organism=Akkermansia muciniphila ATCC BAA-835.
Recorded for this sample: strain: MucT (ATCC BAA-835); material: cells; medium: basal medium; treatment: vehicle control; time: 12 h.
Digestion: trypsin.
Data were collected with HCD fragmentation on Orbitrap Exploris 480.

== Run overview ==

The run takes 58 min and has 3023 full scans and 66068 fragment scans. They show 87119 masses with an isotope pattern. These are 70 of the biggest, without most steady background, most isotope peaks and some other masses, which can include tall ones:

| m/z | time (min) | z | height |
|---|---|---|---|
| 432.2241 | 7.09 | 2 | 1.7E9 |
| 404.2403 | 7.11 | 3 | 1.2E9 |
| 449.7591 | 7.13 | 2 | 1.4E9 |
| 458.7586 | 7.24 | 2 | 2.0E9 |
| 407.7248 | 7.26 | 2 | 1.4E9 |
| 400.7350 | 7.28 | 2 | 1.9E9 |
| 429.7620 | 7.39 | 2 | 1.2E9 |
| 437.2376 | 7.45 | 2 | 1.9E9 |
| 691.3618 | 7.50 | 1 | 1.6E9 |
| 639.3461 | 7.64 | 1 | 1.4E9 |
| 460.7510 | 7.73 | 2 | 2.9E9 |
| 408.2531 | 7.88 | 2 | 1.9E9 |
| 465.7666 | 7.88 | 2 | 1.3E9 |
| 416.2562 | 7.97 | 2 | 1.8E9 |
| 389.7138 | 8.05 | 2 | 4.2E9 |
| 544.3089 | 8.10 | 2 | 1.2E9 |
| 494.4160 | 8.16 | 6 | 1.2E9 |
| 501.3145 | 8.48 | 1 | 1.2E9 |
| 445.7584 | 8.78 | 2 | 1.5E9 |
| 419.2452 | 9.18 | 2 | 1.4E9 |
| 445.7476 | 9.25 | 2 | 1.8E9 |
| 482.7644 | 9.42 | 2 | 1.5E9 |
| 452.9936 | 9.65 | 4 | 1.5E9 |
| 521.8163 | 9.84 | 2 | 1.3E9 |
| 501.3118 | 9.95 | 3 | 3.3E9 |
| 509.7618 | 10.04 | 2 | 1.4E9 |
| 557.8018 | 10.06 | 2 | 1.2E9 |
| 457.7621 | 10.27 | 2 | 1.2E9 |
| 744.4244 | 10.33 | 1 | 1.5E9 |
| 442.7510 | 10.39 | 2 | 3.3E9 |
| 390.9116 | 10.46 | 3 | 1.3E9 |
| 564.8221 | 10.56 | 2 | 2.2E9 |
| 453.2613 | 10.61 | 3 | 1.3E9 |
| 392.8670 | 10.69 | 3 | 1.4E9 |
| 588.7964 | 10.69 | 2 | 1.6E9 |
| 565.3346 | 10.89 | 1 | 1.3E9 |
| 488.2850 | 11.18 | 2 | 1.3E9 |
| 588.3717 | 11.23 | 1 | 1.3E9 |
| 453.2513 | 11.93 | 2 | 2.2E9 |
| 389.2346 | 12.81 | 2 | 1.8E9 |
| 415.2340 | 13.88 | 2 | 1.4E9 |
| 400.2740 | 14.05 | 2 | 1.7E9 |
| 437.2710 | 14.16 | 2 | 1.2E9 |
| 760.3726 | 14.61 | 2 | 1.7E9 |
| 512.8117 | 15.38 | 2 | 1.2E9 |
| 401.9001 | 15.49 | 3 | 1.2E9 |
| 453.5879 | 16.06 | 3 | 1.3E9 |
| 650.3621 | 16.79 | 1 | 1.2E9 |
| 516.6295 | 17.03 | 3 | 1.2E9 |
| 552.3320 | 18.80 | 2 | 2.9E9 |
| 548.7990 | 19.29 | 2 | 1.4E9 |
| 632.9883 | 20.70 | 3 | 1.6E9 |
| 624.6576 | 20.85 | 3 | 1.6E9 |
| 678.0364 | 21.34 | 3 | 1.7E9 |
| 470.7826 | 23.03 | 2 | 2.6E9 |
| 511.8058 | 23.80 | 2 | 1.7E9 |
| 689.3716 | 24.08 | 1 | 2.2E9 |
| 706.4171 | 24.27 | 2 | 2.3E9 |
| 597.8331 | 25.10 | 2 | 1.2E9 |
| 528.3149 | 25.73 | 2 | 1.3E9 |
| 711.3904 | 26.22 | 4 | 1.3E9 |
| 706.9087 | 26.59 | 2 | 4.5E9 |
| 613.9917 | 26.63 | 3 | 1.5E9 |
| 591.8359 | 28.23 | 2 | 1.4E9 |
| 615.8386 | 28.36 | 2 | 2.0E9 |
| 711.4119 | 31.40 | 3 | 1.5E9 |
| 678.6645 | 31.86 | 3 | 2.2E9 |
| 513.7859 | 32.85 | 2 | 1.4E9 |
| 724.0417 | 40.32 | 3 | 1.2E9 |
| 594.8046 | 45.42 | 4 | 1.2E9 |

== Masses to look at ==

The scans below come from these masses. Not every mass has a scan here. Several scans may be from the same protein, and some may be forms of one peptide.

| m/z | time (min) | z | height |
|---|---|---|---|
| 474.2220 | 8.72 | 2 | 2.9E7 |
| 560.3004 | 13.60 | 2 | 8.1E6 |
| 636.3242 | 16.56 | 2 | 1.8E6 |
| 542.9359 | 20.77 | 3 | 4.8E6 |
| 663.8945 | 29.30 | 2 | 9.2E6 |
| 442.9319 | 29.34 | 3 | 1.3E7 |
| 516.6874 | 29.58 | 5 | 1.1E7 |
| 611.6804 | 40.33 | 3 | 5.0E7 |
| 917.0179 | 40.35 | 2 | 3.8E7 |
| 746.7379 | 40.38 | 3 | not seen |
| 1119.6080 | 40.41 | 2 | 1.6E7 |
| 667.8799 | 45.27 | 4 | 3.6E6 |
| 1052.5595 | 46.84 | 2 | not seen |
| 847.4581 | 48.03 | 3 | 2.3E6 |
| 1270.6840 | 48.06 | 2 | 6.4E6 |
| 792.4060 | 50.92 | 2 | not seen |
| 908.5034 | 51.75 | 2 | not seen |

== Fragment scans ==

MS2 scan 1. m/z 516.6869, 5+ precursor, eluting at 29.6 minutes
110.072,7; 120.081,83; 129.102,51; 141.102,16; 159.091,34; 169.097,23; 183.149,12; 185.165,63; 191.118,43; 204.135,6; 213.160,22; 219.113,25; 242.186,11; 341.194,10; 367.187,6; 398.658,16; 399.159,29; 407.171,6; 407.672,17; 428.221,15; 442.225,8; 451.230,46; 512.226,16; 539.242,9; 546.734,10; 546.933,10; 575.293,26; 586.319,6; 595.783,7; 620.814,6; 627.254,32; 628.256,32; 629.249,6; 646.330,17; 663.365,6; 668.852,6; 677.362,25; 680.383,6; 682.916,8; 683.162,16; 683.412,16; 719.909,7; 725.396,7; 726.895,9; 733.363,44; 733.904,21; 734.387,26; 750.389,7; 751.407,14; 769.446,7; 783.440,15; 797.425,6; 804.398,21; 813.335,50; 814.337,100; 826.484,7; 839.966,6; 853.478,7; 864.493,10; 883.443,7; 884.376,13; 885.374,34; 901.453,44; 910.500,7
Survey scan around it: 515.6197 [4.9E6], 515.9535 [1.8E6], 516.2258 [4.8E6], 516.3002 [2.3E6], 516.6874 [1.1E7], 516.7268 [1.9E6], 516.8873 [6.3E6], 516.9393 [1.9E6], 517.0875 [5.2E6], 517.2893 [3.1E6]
Peptide: LVLKWEGPGLSKQEIPASAFSHGK - 99%
Protein: Sulfatase (Amuc_0451, B2UNH7)
Peak labels: 204.135 [y2] | 341.194 [y3] | 428.221 [y4] | 575.293 [y5] | 646.330 [y6] | 733.363 [y7] | 367.187 [y7 2+] | 804.398 [y8] | 901.453 [y9] | 451.230 [y9 2+] | 213.160 [b2] | 826.484 [b7] | 783.440 [b14 2+] | 129.102 [y1-H2O] | 883.443 [y9-H2O] | 442.225 [y9-H2O 2+] | 185.165 [a2] | 110.072 [immonium H] | 120.081 [immonium F] | 159.091 [immonium W]

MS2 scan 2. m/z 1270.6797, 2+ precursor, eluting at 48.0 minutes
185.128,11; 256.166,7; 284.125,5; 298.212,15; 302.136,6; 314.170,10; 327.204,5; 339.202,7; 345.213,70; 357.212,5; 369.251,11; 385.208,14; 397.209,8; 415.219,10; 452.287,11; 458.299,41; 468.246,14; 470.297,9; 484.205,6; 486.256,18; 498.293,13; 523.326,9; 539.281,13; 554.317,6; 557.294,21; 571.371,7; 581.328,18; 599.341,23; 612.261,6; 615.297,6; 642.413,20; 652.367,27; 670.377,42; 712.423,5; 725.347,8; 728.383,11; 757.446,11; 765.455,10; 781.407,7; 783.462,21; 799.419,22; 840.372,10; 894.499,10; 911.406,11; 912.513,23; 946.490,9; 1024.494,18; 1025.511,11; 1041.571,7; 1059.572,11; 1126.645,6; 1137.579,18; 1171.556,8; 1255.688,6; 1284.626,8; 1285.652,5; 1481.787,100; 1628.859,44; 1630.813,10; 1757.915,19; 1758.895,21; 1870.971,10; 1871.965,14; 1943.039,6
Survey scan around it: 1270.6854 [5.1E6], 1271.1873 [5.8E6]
Peptide: LALAETALEFPEEQQLDAILPTK - 99%
Protein: Beta sliding clamp (Amuc_0816, B2UQB4)
Peak labels: 345.213 [y3] | 458.299 [y4] | 642.413 [y6] | 757.446 [y7] | 1126.645 [y10] | 1255.688 [y11] | 1481.787 [y13] | 1628.859 [y14] | 1757.915 [y15] | 1870.971 [y16] | 185.128 [b2] | 298.212 [b3] | 369.251 [b4] | 498.293 [b5] | 599.341 [b6] | 670.377 [b7] | 783.462 [b8] | 912.513 [b9] | 1059.572 [b10] | 1285.652 [b12] | 327.204 [y3-H2O] | 581.328 [b6-H2O] | 652.367 [b7-H2O] | 765.455 [b8-H2O] | 894.499 [b9-H2O] | 1041.571 [b10-H2O] | 470.297 [a5] | 256.166 [int(ALA)] | 284.125 [int(AET-H2O)] | 302.136 [int(AET)] | 314.170 [int(LAE)] | 385.208 [int(ALAE)] | 415.219 [int(LAET)] | 484.205 [int(PEEQ)] | 612.261 [int(PEEQQ)] | 725.347 [int(PEEQQL)] | 1871.965 [y16 iso1]

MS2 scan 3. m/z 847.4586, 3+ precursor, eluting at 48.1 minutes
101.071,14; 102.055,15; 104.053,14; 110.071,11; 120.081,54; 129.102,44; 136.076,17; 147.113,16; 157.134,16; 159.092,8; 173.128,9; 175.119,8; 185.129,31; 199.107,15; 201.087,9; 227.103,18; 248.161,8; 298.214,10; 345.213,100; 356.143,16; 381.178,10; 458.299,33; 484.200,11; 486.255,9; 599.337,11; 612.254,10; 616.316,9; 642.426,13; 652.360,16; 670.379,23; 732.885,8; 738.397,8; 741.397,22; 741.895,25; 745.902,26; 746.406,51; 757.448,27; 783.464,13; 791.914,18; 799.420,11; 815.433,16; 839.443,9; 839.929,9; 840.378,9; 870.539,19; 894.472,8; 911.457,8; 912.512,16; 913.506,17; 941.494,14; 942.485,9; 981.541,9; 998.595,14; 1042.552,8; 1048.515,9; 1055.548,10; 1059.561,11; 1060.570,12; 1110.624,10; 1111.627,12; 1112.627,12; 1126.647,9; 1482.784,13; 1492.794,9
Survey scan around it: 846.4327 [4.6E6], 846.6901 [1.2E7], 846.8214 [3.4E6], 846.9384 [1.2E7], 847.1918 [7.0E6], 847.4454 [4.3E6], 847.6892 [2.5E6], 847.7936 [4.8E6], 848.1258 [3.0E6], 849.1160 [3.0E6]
The same neutral mass as scan 2, in a different charge state and at about the same time. The peaks in common include scan 2's b8, b9, b10, y3, y4, y6, y7 and y10.
Peptide: LALAETALEFPEEQQLDAILPTK - 99%
Protein: Beta sliding clamp (Amuc_0816, B2UQB4)
Peak labels: 147.113 [y1] | 248.161 [y2] | 345.213 [y3] | 458.299 [y4] | 642.426 [y6] | 757.448 [y7] | 870.539 [y8] | 998.595 [y9] | 1126.647 [y10] | 741.397 [y13 2+] | 185.129 [b2] | 298.214 [b3] | 599.337 [b6] | 670.379 [b7] | 783.464 [b8] | 912.512 [b9] | 1059.561 [b10] | 129.102 [y1-H2O] | 732.885 [y13-NH3 2+] | 652.360 [b7-H2O] | 157.134 [a2] | 199.107 [int(PT)] | 201.087 [int(AE)] | 227.103 [int(PE)] | 356.143 [int(PEE)] | 101.071 [immonium Q] | 102.055 [immonium E] | 120.081 [immonium F] | 741.895 [y13 2+ iso1] | 1060.570 [b10 iso1]

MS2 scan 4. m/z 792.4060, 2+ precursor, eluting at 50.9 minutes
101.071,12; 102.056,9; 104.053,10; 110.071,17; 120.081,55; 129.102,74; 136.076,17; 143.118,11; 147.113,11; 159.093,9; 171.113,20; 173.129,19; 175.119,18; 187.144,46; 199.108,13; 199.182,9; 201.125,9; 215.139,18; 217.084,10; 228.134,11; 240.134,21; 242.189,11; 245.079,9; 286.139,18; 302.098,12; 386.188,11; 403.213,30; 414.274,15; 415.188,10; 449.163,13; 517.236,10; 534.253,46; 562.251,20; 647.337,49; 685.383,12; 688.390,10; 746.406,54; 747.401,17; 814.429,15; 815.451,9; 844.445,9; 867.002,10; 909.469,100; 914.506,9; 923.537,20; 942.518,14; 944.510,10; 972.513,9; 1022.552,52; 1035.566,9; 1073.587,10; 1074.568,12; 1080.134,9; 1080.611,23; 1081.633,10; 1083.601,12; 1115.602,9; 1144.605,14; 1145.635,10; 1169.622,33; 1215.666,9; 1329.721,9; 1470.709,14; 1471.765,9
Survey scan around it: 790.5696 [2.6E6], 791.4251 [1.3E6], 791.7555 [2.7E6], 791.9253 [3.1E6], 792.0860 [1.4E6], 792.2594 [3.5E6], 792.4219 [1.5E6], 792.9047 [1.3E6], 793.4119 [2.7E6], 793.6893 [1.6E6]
Peptide: IGDEFLYVLMPMR - 99%
Protein: Beta sliding clamp (Amuc_0816, B2UQB4)
Peak labels: 175.119 [y1] | 403.213 [y3] | 534.253 [y4] | 647.337 [y5] | 746.406 [y6] | 909.469 [y7] | 1022.552 [y8] | 1169.622 [y9] | 1470.709 [y12] | 171.113 [b2] | 286.139 [b3] | 562.251 [b5] | 386.188 [y3-NH3] | 143.118 [a2] | 217.084 [int(DE-CO)] | 245.079 [int(DE)] | 302.098 [int(GDE)] | 102.056 [immonium E] | 104.053 [immonium M] | 120.081 [immonium F] | 136.076 [immonium Y]

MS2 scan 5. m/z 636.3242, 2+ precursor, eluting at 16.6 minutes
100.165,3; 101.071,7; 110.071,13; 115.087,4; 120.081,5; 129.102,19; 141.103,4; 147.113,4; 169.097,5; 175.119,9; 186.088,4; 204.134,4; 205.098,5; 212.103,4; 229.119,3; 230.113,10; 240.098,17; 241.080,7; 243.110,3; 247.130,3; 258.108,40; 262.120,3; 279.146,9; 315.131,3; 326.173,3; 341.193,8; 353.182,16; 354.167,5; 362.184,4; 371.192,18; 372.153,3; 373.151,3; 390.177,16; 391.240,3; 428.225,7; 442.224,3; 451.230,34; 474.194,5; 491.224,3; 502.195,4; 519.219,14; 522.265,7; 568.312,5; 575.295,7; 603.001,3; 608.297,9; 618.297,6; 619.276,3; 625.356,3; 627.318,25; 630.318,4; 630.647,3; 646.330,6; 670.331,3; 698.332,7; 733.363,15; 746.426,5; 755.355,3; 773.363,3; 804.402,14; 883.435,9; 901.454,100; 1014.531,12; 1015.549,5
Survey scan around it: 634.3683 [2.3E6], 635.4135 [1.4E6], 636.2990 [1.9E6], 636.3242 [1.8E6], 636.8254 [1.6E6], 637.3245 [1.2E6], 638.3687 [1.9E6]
Compared with scan 1, the neutral mass is about 1307.76 Da lighter. The peaks in common include that scan's y3, y4, y5, y6, y7, y8, y9 and y9 2+.
Peptide: QEIPASAFSHGK - 99%
Protein: Sulfatase (Amuc_0451, B2UNH7)
Peak labels: 147.113 [y1] | 204.134 [y2] | 341.193 [y3] | 428.225 [y4] | 575.295 [y5] | 646.330 [y6] | 733.363 [y7] | 804.402 [y8] | 901.454 [y9] | 451.230 [y9 2+] | 1014.531 [y10] | 258.108 [b2] | 371.192 [b3] | 129.102 [y1-H2O] | 883.435 [y9-H2O] | 442.224 [y9-H2O 2+] | 240.098 [b2-H2O] | 241.080 [b2-NH3] | 353.182 [b3-H2O] | 354.167 [b3-NH3] | 608.297 [b6-H2O] | 101.071 [a1] | 230.113 [a2] | 627.318 [prec-H2O 2+] | 141.103 [int(PA-CO)] | 169.097 [int(PA)] | 110.071 [immonium H] | 120.081 [immonium F]

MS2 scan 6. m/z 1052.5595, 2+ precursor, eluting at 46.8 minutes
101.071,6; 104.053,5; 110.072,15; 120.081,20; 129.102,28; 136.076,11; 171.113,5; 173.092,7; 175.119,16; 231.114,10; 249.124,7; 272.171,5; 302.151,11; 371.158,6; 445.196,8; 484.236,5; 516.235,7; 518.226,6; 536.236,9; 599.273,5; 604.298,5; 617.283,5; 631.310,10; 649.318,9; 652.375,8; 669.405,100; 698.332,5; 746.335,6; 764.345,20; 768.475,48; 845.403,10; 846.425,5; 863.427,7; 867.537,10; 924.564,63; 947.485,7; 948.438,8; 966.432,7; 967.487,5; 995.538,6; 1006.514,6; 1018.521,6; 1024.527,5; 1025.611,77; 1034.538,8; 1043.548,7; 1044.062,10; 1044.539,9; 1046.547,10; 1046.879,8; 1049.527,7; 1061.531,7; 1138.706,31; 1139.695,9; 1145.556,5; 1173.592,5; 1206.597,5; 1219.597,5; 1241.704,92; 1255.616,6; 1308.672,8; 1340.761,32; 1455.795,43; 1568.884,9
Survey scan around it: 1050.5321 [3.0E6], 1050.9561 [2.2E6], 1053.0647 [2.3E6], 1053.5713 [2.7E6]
Peptide: FTATDLDVCITGVVPANVLR - 99%
Protein: Beta sliding clamp (Amuc_0816, B2UQB4)
Peak labels: 175.119 [y1] | 669.405 [y6] | 768.475 [y7] | 867.537 [y8] | 924.564 [y9] | 1025.611 [y10] | 1138.706 [y11] | 1241.704 [y12] | 1340.761 [y13] | 1455.795 [y14] | 1568.884 [y15] | 249.124 [b2] | 536.236 [b5] | 649.318 [b6] | 764.345 [b7] | 863.427 [b8] | 966.432 [b9] | 652.375 [y6-NH3] | 231.114 [b2-H2O] | 302.151 [b3-H2O] | 518.226 [b5-H2O] | 631.310 [b6-H2O] | 746.335 [b7-H2O] | 845.403 [b8-H2O] | 1043.548 [prec-H2O 2+] | 173.092 [int(TA)] | 445.196 [int(TDLD)] | 120.081 [immonium F]

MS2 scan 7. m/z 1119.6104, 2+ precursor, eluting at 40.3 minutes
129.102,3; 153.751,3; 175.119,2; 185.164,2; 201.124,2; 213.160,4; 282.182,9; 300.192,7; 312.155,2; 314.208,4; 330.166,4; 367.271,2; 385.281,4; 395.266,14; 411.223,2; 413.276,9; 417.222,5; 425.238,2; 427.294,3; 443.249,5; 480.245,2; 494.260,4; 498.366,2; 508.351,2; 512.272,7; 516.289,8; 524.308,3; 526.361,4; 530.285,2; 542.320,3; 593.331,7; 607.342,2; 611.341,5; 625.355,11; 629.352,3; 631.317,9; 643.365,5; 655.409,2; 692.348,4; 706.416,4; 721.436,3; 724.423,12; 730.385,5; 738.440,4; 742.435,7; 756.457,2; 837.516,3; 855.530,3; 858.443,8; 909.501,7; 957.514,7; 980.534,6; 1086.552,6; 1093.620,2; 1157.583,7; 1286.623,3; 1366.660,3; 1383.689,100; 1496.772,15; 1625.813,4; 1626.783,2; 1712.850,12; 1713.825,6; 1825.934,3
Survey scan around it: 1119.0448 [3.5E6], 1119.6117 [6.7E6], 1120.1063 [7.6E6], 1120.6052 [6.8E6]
Peptide: LVSIISELPEAEVQVDVNQR - 99%
Protein: Beta sliding clamp (Amuc_0816, B2UQB4)
Peak labels: 175.119 [y1] | 417.222 [y3] | 516.289 [y4] | 631.317 [y5] | 730.385 [y6] | 858.443 [y7] | 957.514 [y8] | 1086.552 [y9] | 1157.583 [y10] | 1286.623 [y11] | 1383.689 [y12] | 692.348 [y12 2+] | 1496.772 [y13] | 1625.813 [y14] | 1712.850 [y15] | 1825.934 [y16] | 213.160 [b2] | 300.192 [b3] | 413.276 [b4] | 526.361 [b5] | 742.435 [b7] | 1366.660 [y12-NH3] | 282.182 [b3-H2O] | 395.266 [b4-H2O] | 508.351 [b5-H2O] | 724.423 [b7-H2O] | 837.516 [b8-H2O] | 185.164 [a2] | 385.281 [a4] | 498.366 [a5] | 201.124 [int(SI)] | 312.155 [int(ISE-H2O)] | 314.208 [int(SII)] | 330.166 [int(ISE)] | 411.223 [int(LPEA)] | 443.249 [int(IISE)]

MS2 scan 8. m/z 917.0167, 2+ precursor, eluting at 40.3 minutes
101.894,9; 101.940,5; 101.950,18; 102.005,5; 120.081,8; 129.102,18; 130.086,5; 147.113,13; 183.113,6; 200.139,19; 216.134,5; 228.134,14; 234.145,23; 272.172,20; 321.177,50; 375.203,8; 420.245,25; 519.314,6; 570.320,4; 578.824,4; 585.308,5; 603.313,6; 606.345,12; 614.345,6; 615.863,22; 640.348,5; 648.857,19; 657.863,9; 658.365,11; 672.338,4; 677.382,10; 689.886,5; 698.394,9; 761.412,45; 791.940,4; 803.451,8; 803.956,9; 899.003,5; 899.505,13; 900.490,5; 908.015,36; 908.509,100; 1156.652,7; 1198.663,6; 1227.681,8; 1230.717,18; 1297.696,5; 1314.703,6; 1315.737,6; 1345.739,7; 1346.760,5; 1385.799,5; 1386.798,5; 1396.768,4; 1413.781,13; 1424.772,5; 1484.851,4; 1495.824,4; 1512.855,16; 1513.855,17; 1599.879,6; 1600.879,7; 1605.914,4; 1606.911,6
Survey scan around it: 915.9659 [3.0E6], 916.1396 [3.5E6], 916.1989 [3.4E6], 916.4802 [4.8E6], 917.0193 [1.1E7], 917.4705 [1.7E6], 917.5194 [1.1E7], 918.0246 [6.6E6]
Peptide: QVFLDGLRQVASVVSSK - 99%
Protein: Beta sliding clamp (Amuc_0816, B2UQB4)
Peak labels: 147.113 [y1] | 234.145 [y2] | 321.177 [y3] | 420.245 [y4] | 519.314 [y5] | 606.345 [y6] | 677.382 [y7] | 1230.717 [y12] | 615.863 [y12 2+] | 1345.739 [y13] | 803.451 [y15 2+] | 228.134 [b2] | 375.203 [b3] | 603.313 [b5] | 1156.652 [b10] | 578.824 [b10 2+] | 1227.681 [b11] | 614.345 [b11 2+] | 657.863 [b12 2+] | 1413.781 [b13] | 1512.855 [b14] | 1599.879 [b15] | 129.102 [y1-H2O] | 130.086 [y1-NH3] | 216.134 [y2-H2O] | 585.308 [b5-H2O] | 1297.696 [b12-NH3] | 648.857 [b12-H2O 2+] | 1396.768 [b13-NH3] | 698.394 [b13-H2O 2+] | 1495.824 [b14-NH3] | 791.940 [b15-NH3 2+] | 200.139 [a2] | 1385.799 [a13] | 1484.851 [a14] | 908.015 [prec-H2O 2+] | 908.509 [prec-NH3 2+] | 120.081 [immonium F] | 658.365 [b12 2+ iso1] | 803.956 [y15 2+ iso1] | 1386.798 [a13 iso1] | 1513.855 [b14 iso1] | 1600.879 [b15 iso1]

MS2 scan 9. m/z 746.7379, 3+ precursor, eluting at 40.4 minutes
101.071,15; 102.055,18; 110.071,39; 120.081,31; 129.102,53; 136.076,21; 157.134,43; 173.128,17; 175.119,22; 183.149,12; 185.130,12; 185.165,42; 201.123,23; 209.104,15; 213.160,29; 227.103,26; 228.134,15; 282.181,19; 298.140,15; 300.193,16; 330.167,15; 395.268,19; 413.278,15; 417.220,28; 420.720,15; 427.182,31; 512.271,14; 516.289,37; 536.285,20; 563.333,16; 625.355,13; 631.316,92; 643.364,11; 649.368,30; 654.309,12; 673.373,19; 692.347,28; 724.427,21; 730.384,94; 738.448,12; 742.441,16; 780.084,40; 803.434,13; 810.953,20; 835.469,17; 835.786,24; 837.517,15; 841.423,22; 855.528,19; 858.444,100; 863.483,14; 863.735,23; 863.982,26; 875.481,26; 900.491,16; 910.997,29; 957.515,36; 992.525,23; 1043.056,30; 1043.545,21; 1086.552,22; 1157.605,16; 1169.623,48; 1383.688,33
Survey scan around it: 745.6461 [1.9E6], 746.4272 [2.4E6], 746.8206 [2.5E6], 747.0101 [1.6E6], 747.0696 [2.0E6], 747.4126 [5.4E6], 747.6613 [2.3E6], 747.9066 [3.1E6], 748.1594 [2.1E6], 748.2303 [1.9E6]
Same neutral mass as scan 7, in a different charge state and at about the same time. The peaks in common include that scan's y4, y5, y6, y7, y8, y9, y12 and y12 2+.
Peptide: LVSIISELPEAEVQVDVNQR - 99%
Protein: Beta sliding clamp (Amuc_0816, B2UQB4)
Peak labels: 175.119 [y1] | 417.220 [y3] | 516.289 [y4] | 631.316 [y5] | 730.384 [y6] | 858.444 [y7] | 957.515 [y8] | 1086.552 [y9] | 1383.688 [y12] | 692.347 [y12 2+] | 213.160 [b2] | 300.193 [b3] | 413.278 [b4] | 742.441 [b7] | 855.528 [b8] | 841.423 [y7-NH3] | 420.720 [y7-H2O 2+] | 282.181 [b3-H2O] | 395.268 [b4-H2O] | 724.427 [b7-H2O] | 837.517 [b8-H2O] | 185.165 [a2] | 173.128 [int(SI-CO)] | 201.123 [int(SI)] | 227.103 [int(PE)] | 228.134 [int(VQ)] | 298.140 [int(PEA)] | 330.167 [int(ISE)] | 427.182 [int(PEAE)] | 654.309 [int(PEAEVQ)] | 101.071 [immonium Q] | 102.055 [immonium E]

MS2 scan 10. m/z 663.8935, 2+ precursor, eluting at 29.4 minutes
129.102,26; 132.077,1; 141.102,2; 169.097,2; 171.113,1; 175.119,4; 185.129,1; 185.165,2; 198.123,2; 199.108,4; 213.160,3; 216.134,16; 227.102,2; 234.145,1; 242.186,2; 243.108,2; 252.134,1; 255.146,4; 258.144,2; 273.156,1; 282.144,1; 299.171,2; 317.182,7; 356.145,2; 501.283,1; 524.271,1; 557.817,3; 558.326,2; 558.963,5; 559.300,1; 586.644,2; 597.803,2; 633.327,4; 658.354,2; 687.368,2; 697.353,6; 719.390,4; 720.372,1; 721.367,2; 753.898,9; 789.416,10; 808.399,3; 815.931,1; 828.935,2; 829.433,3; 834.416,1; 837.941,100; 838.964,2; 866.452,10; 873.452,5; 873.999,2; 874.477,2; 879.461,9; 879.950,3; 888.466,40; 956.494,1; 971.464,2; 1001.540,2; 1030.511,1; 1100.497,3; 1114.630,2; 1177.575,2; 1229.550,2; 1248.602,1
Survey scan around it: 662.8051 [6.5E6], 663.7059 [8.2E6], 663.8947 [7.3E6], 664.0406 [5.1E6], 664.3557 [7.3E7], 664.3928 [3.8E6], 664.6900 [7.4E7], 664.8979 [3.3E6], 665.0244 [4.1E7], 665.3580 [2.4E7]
Peptide: LVLKWEGPGLSK - 90%
Protein: Sulfatase (Amuc_0451, B2UNH7)
Peak labels: 234.145 [y2] | 558.326 [y6] | 687.368 [y7] | 873.452 [y8] | 1001.540 [y9] | 1114.630 [y10] | 557.817 [y10 2+] | 213.160 [b2] | 129.102 [y1-H2O] | 216.134 [y2-H2O] | 185.165 [a2]

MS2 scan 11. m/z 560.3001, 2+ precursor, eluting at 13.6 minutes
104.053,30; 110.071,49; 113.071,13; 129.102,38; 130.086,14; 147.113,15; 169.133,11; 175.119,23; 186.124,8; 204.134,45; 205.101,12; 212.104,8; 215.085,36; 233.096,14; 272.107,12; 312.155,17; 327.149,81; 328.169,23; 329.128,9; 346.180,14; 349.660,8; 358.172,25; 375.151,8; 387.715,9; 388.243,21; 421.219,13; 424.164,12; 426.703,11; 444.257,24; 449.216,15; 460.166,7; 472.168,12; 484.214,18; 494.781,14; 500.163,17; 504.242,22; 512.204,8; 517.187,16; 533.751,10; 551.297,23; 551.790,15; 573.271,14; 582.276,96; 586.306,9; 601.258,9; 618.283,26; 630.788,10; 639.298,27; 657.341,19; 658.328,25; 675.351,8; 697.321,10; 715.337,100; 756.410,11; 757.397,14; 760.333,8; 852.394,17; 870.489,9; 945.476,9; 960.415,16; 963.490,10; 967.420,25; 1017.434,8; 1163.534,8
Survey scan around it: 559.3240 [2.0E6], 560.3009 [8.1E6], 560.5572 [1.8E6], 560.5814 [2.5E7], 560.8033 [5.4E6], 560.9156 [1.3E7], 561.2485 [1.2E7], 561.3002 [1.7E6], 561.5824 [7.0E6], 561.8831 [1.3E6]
Peptide: MTLVATDGRR - 99%
Protein: Beta sliding clamp (Amuc_0816, B2UQB4)
Peak labels: 175.119 [y1] | 388.243 [y3] | 675.351 [y6] | 387.715 [y7 2+] | 444.257 [y8 2+] | 494.781 [y9 2+] | 233.096 [b2] | 346.180 [b3] | 945.476 [b9] | 586.306 [y5-H2O] | 657.341 [y6-H2O] | 658.328 [y6-NH3] | 756.410 [y7-H2O] | 757.397 [y7-NH3] | 215.085 [b2-H2O] | 328.169 [b3-H2O] | 205.101 [a2] | 551.297 [prec-H2O 2+] | 551.790 [prec-NH3 2+] | 104.053 [immonium M]

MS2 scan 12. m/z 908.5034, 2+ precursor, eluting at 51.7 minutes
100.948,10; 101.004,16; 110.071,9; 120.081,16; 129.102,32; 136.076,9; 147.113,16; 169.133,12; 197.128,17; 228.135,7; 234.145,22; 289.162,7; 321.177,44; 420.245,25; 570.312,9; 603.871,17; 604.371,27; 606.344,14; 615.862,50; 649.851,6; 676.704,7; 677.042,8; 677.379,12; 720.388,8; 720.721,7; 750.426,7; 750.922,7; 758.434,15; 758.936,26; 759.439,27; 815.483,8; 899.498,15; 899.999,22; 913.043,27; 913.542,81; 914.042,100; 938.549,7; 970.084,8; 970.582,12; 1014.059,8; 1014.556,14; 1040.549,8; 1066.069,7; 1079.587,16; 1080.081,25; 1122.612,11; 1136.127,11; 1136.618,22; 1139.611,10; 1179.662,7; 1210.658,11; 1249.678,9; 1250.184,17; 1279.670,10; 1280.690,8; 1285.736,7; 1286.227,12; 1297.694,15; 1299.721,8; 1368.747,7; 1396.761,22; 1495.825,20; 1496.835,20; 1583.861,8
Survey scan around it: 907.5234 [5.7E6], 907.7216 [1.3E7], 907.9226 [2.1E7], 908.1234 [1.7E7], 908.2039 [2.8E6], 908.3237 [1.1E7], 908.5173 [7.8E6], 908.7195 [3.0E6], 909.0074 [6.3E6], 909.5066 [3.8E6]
Compared with scan 8, this peptide measures about 17.03 Da lighter. The peaks in common include that scan's y1, y2, y3, y4, y6, y7 and y12 2+. Moved by the same mass, divided by the ion's charge: scan 8's b10 to 1139.611, b10 2+ to 570.312, b11 to 1210.658, b13 to 1396.761, b14 to 1495.825.
Peptide: [Gln->pyro-Glu]-QVFLDGLRQVASVVSSK - 99%
Protein: Beta sliding clamp (Amuc_0816, B2UQB4)
Peak labels: 147.113 [y1] | 234.145 [y2] | 321.177 [y3] | 420.245 [y4] | 606.344 [y6] | 677.379 [y7] | 615.862 [y12 2+] | 1040.549 [b9] | 1139.611 [b10] | 570.312 [b10 2+] | 1210.658 [b11] | 1297.694 [b12] | 1396.761 [b13] | 1495.825 [b14] | 129.102 [y1-H2O] | 758.434 [y8-H2O] | 1279.670 [b12-H2O] | 899.498 [prec-H2O 2+] | 899.999 [prec-NH3 2+] | 120.081 [immonium F] | 1496.835 [b14 iso1]

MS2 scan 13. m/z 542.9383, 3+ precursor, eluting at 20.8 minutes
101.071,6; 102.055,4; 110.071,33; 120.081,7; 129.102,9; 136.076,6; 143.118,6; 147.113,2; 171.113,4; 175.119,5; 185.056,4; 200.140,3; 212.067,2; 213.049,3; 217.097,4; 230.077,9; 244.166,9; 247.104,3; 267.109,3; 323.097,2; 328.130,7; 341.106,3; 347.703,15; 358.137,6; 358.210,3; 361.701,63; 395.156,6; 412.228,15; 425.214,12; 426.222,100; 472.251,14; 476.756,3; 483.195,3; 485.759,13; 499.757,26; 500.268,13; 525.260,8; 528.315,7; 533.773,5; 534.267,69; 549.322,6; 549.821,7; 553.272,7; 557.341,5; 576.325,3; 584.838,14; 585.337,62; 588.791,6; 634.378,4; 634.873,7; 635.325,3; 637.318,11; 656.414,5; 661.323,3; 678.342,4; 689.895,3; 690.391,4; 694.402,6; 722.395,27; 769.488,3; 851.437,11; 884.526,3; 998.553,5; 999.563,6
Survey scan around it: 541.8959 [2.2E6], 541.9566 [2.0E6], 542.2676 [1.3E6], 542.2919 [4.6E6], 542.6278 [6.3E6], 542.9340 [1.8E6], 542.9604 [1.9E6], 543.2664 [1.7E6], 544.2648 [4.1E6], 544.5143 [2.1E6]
Peptide: [Gln->pyro-Glu]-QEIPASAFSHGKESR - 90%
Protein: Sulfatase (Amuc_0451, B2UNH7)
Peak labels: 175.119 [y1] | 553.272 [y10 2+] | 588.791 [y11 2+] | 637.318 [y12 2+] | 425.214 [y12 3+] | 101.071 [immonium Q] | 102.055 [immonium E] | 110.071 [immonium H] | 120.081 [immonium F]
Probably co-isolated: DNQVAVNDLKAVNPK [z=3] - 147.113 [y1] | 230.077 [b2] | 244.166 [y2] | 358.137 [b3] | 358.210 [y3] | 528.315 [y5] | 769.488 [y7] | 884.526 [y8]

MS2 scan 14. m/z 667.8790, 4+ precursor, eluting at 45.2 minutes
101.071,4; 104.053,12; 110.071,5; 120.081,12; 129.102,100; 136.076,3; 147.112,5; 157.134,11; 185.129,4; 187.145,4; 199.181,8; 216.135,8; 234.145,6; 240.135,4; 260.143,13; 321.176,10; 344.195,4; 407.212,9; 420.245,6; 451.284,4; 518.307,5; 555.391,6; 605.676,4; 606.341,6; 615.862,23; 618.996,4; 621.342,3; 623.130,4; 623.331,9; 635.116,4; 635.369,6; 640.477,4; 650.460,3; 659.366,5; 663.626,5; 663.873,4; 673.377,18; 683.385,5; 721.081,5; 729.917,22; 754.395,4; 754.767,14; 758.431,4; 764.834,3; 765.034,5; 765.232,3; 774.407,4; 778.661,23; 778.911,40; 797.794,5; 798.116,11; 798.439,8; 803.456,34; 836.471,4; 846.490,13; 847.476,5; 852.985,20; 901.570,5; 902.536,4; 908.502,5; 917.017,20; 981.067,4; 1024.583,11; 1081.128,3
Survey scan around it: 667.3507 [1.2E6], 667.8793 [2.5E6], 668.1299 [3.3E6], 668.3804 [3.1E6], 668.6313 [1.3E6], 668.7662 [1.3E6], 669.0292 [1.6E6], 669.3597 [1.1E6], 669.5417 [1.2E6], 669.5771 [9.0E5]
Against scan 8, the neutral mass is about 835.47 Da heavier. The peaks in common include that scan's y1, y2, y3, y4, y6, y12 2+ and y15 2+.
Peptide: MKFTISKQVFLDGLRQVASVVSSK - 99%
Protein: Beta sliding clamp (Amuc_0816, B2UQB4)
Peak labels: 147.112 [y1] | 234.145 [y2] | 321.176 [y3] | 420.245 [y4] | 606.341 [y6] | 615.862 [y12 2+] | 673.377 [y13 2+] | 729.917 [y14 2+] | 803.456 [y15 2+] | 852.985 [y16 2+] | 917.017 [y17 2+] | 981.067 [y18 2+] | 1024.583 [y19 2+] | 683.385 [y19 3+] | 1081.128 [y20 2+] | 721.081 [y20 3+] | 754.767 [y21 3+] | 846.490 [y23 3+] | 635.116 [y23 4+] | 260.143 [b2] | 407.212 [b3] | 621.342 [b5] | 836.471 [b7] | 129.102 [y1-H2O] | 216.135 [y2-H2O] | 659.366 [y7-H2O] | 758.431 [y8-H2O] | 908.502 [y17-NH3 2+] | 663.626 [prec-NH3 4+] | 344.195 [int(SKQ)] | 101.071 [immonium Q] | 104.053 [immonium M] | 120.081 [immonium F] | 635.369 [y23 4+ iso1] | 663.873 [prec-NH3 4+ iso1]

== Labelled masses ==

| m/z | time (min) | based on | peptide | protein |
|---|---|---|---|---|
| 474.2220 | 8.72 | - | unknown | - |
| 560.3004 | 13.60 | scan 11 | MTLVATDGRR | Beta sliding clamp (B2UQB4) |
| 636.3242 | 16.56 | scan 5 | QEIPASAFSHGK | Sulfatase (B2UNH7) |
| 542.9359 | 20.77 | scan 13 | [Gln->pyro-Glu]-QEIPASAFSHGKESR | Sulfatase (B2UNH7) |
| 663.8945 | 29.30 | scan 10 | LVLKWEGPGLSK | Sulfatase (B2UNH7) |
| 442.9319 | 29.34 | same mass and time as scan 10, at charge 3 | LVLKWEGPGLSK | Sulfatase (B2UNH7) |
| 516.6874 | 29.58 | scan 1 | LVLKWEGPGLSKQEIPASAFSHGK | Sulfatase (B2UNH7) |
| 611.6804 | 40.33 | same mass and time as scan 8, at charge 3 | QVFLDGLRQVASVVSSK | Beta sliding clamp (B2UQB4) |
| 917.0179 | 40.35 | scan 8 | QVFLDGLRQVASVVSSK | Beta sliding clamp (B2UQB4) |
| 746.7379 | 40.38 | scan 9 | LVSIISELPEAEVQVDVNQR | Beta sliding clamp (B2UQB4) |
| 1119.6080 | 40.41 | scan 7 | LVSIISELPEAEVQVDVNQR | Beta sliding clamp (B2UQB4) |
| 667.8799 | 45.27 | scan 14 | MKFTISKQVFLDGLRQVASVVSSK | Beta sliding clamp (B2UQB4) |
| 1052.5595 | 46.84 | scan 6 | FTATDLDVCITGVVPANVLR | Beta sliding clamp (B2UQB4) |
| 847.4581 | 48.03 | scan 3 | LALAETALEFPEEQQLDAILPTK | Beta sliding clamp (B2UQB4) |
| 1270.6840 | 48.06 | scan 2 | LALAETALEFPEEQQLDAILPTK | Beta sliding clamp (B2UQB4) |
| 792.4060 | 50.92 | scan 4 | IGDEFLYVLMPMR | Beta sliding clamp (B2UQB4) |
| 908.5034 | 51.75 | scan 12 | [Gln->pyro-Glu]-QVFLDGLRQVASVVSSK | Beta sliding clamp (B2UQB4) |

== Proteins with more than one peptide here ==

- Scans 1, 5, 10 and 13: 4 peptides of Sulfatase (Amuc_0451, B2UNH7). These scans cover residues 693-719 of its 719 residues.
- Scans 2, 3, 4, 6, 7, 8, 9, 11, 12 and 14: 7 peptides of Beta sliding clamp (Amuc_0816, B2UQB4). These scans cover residues 1-24, 44-63, 74-93, 166-198 and 351-363 of its 366 residues.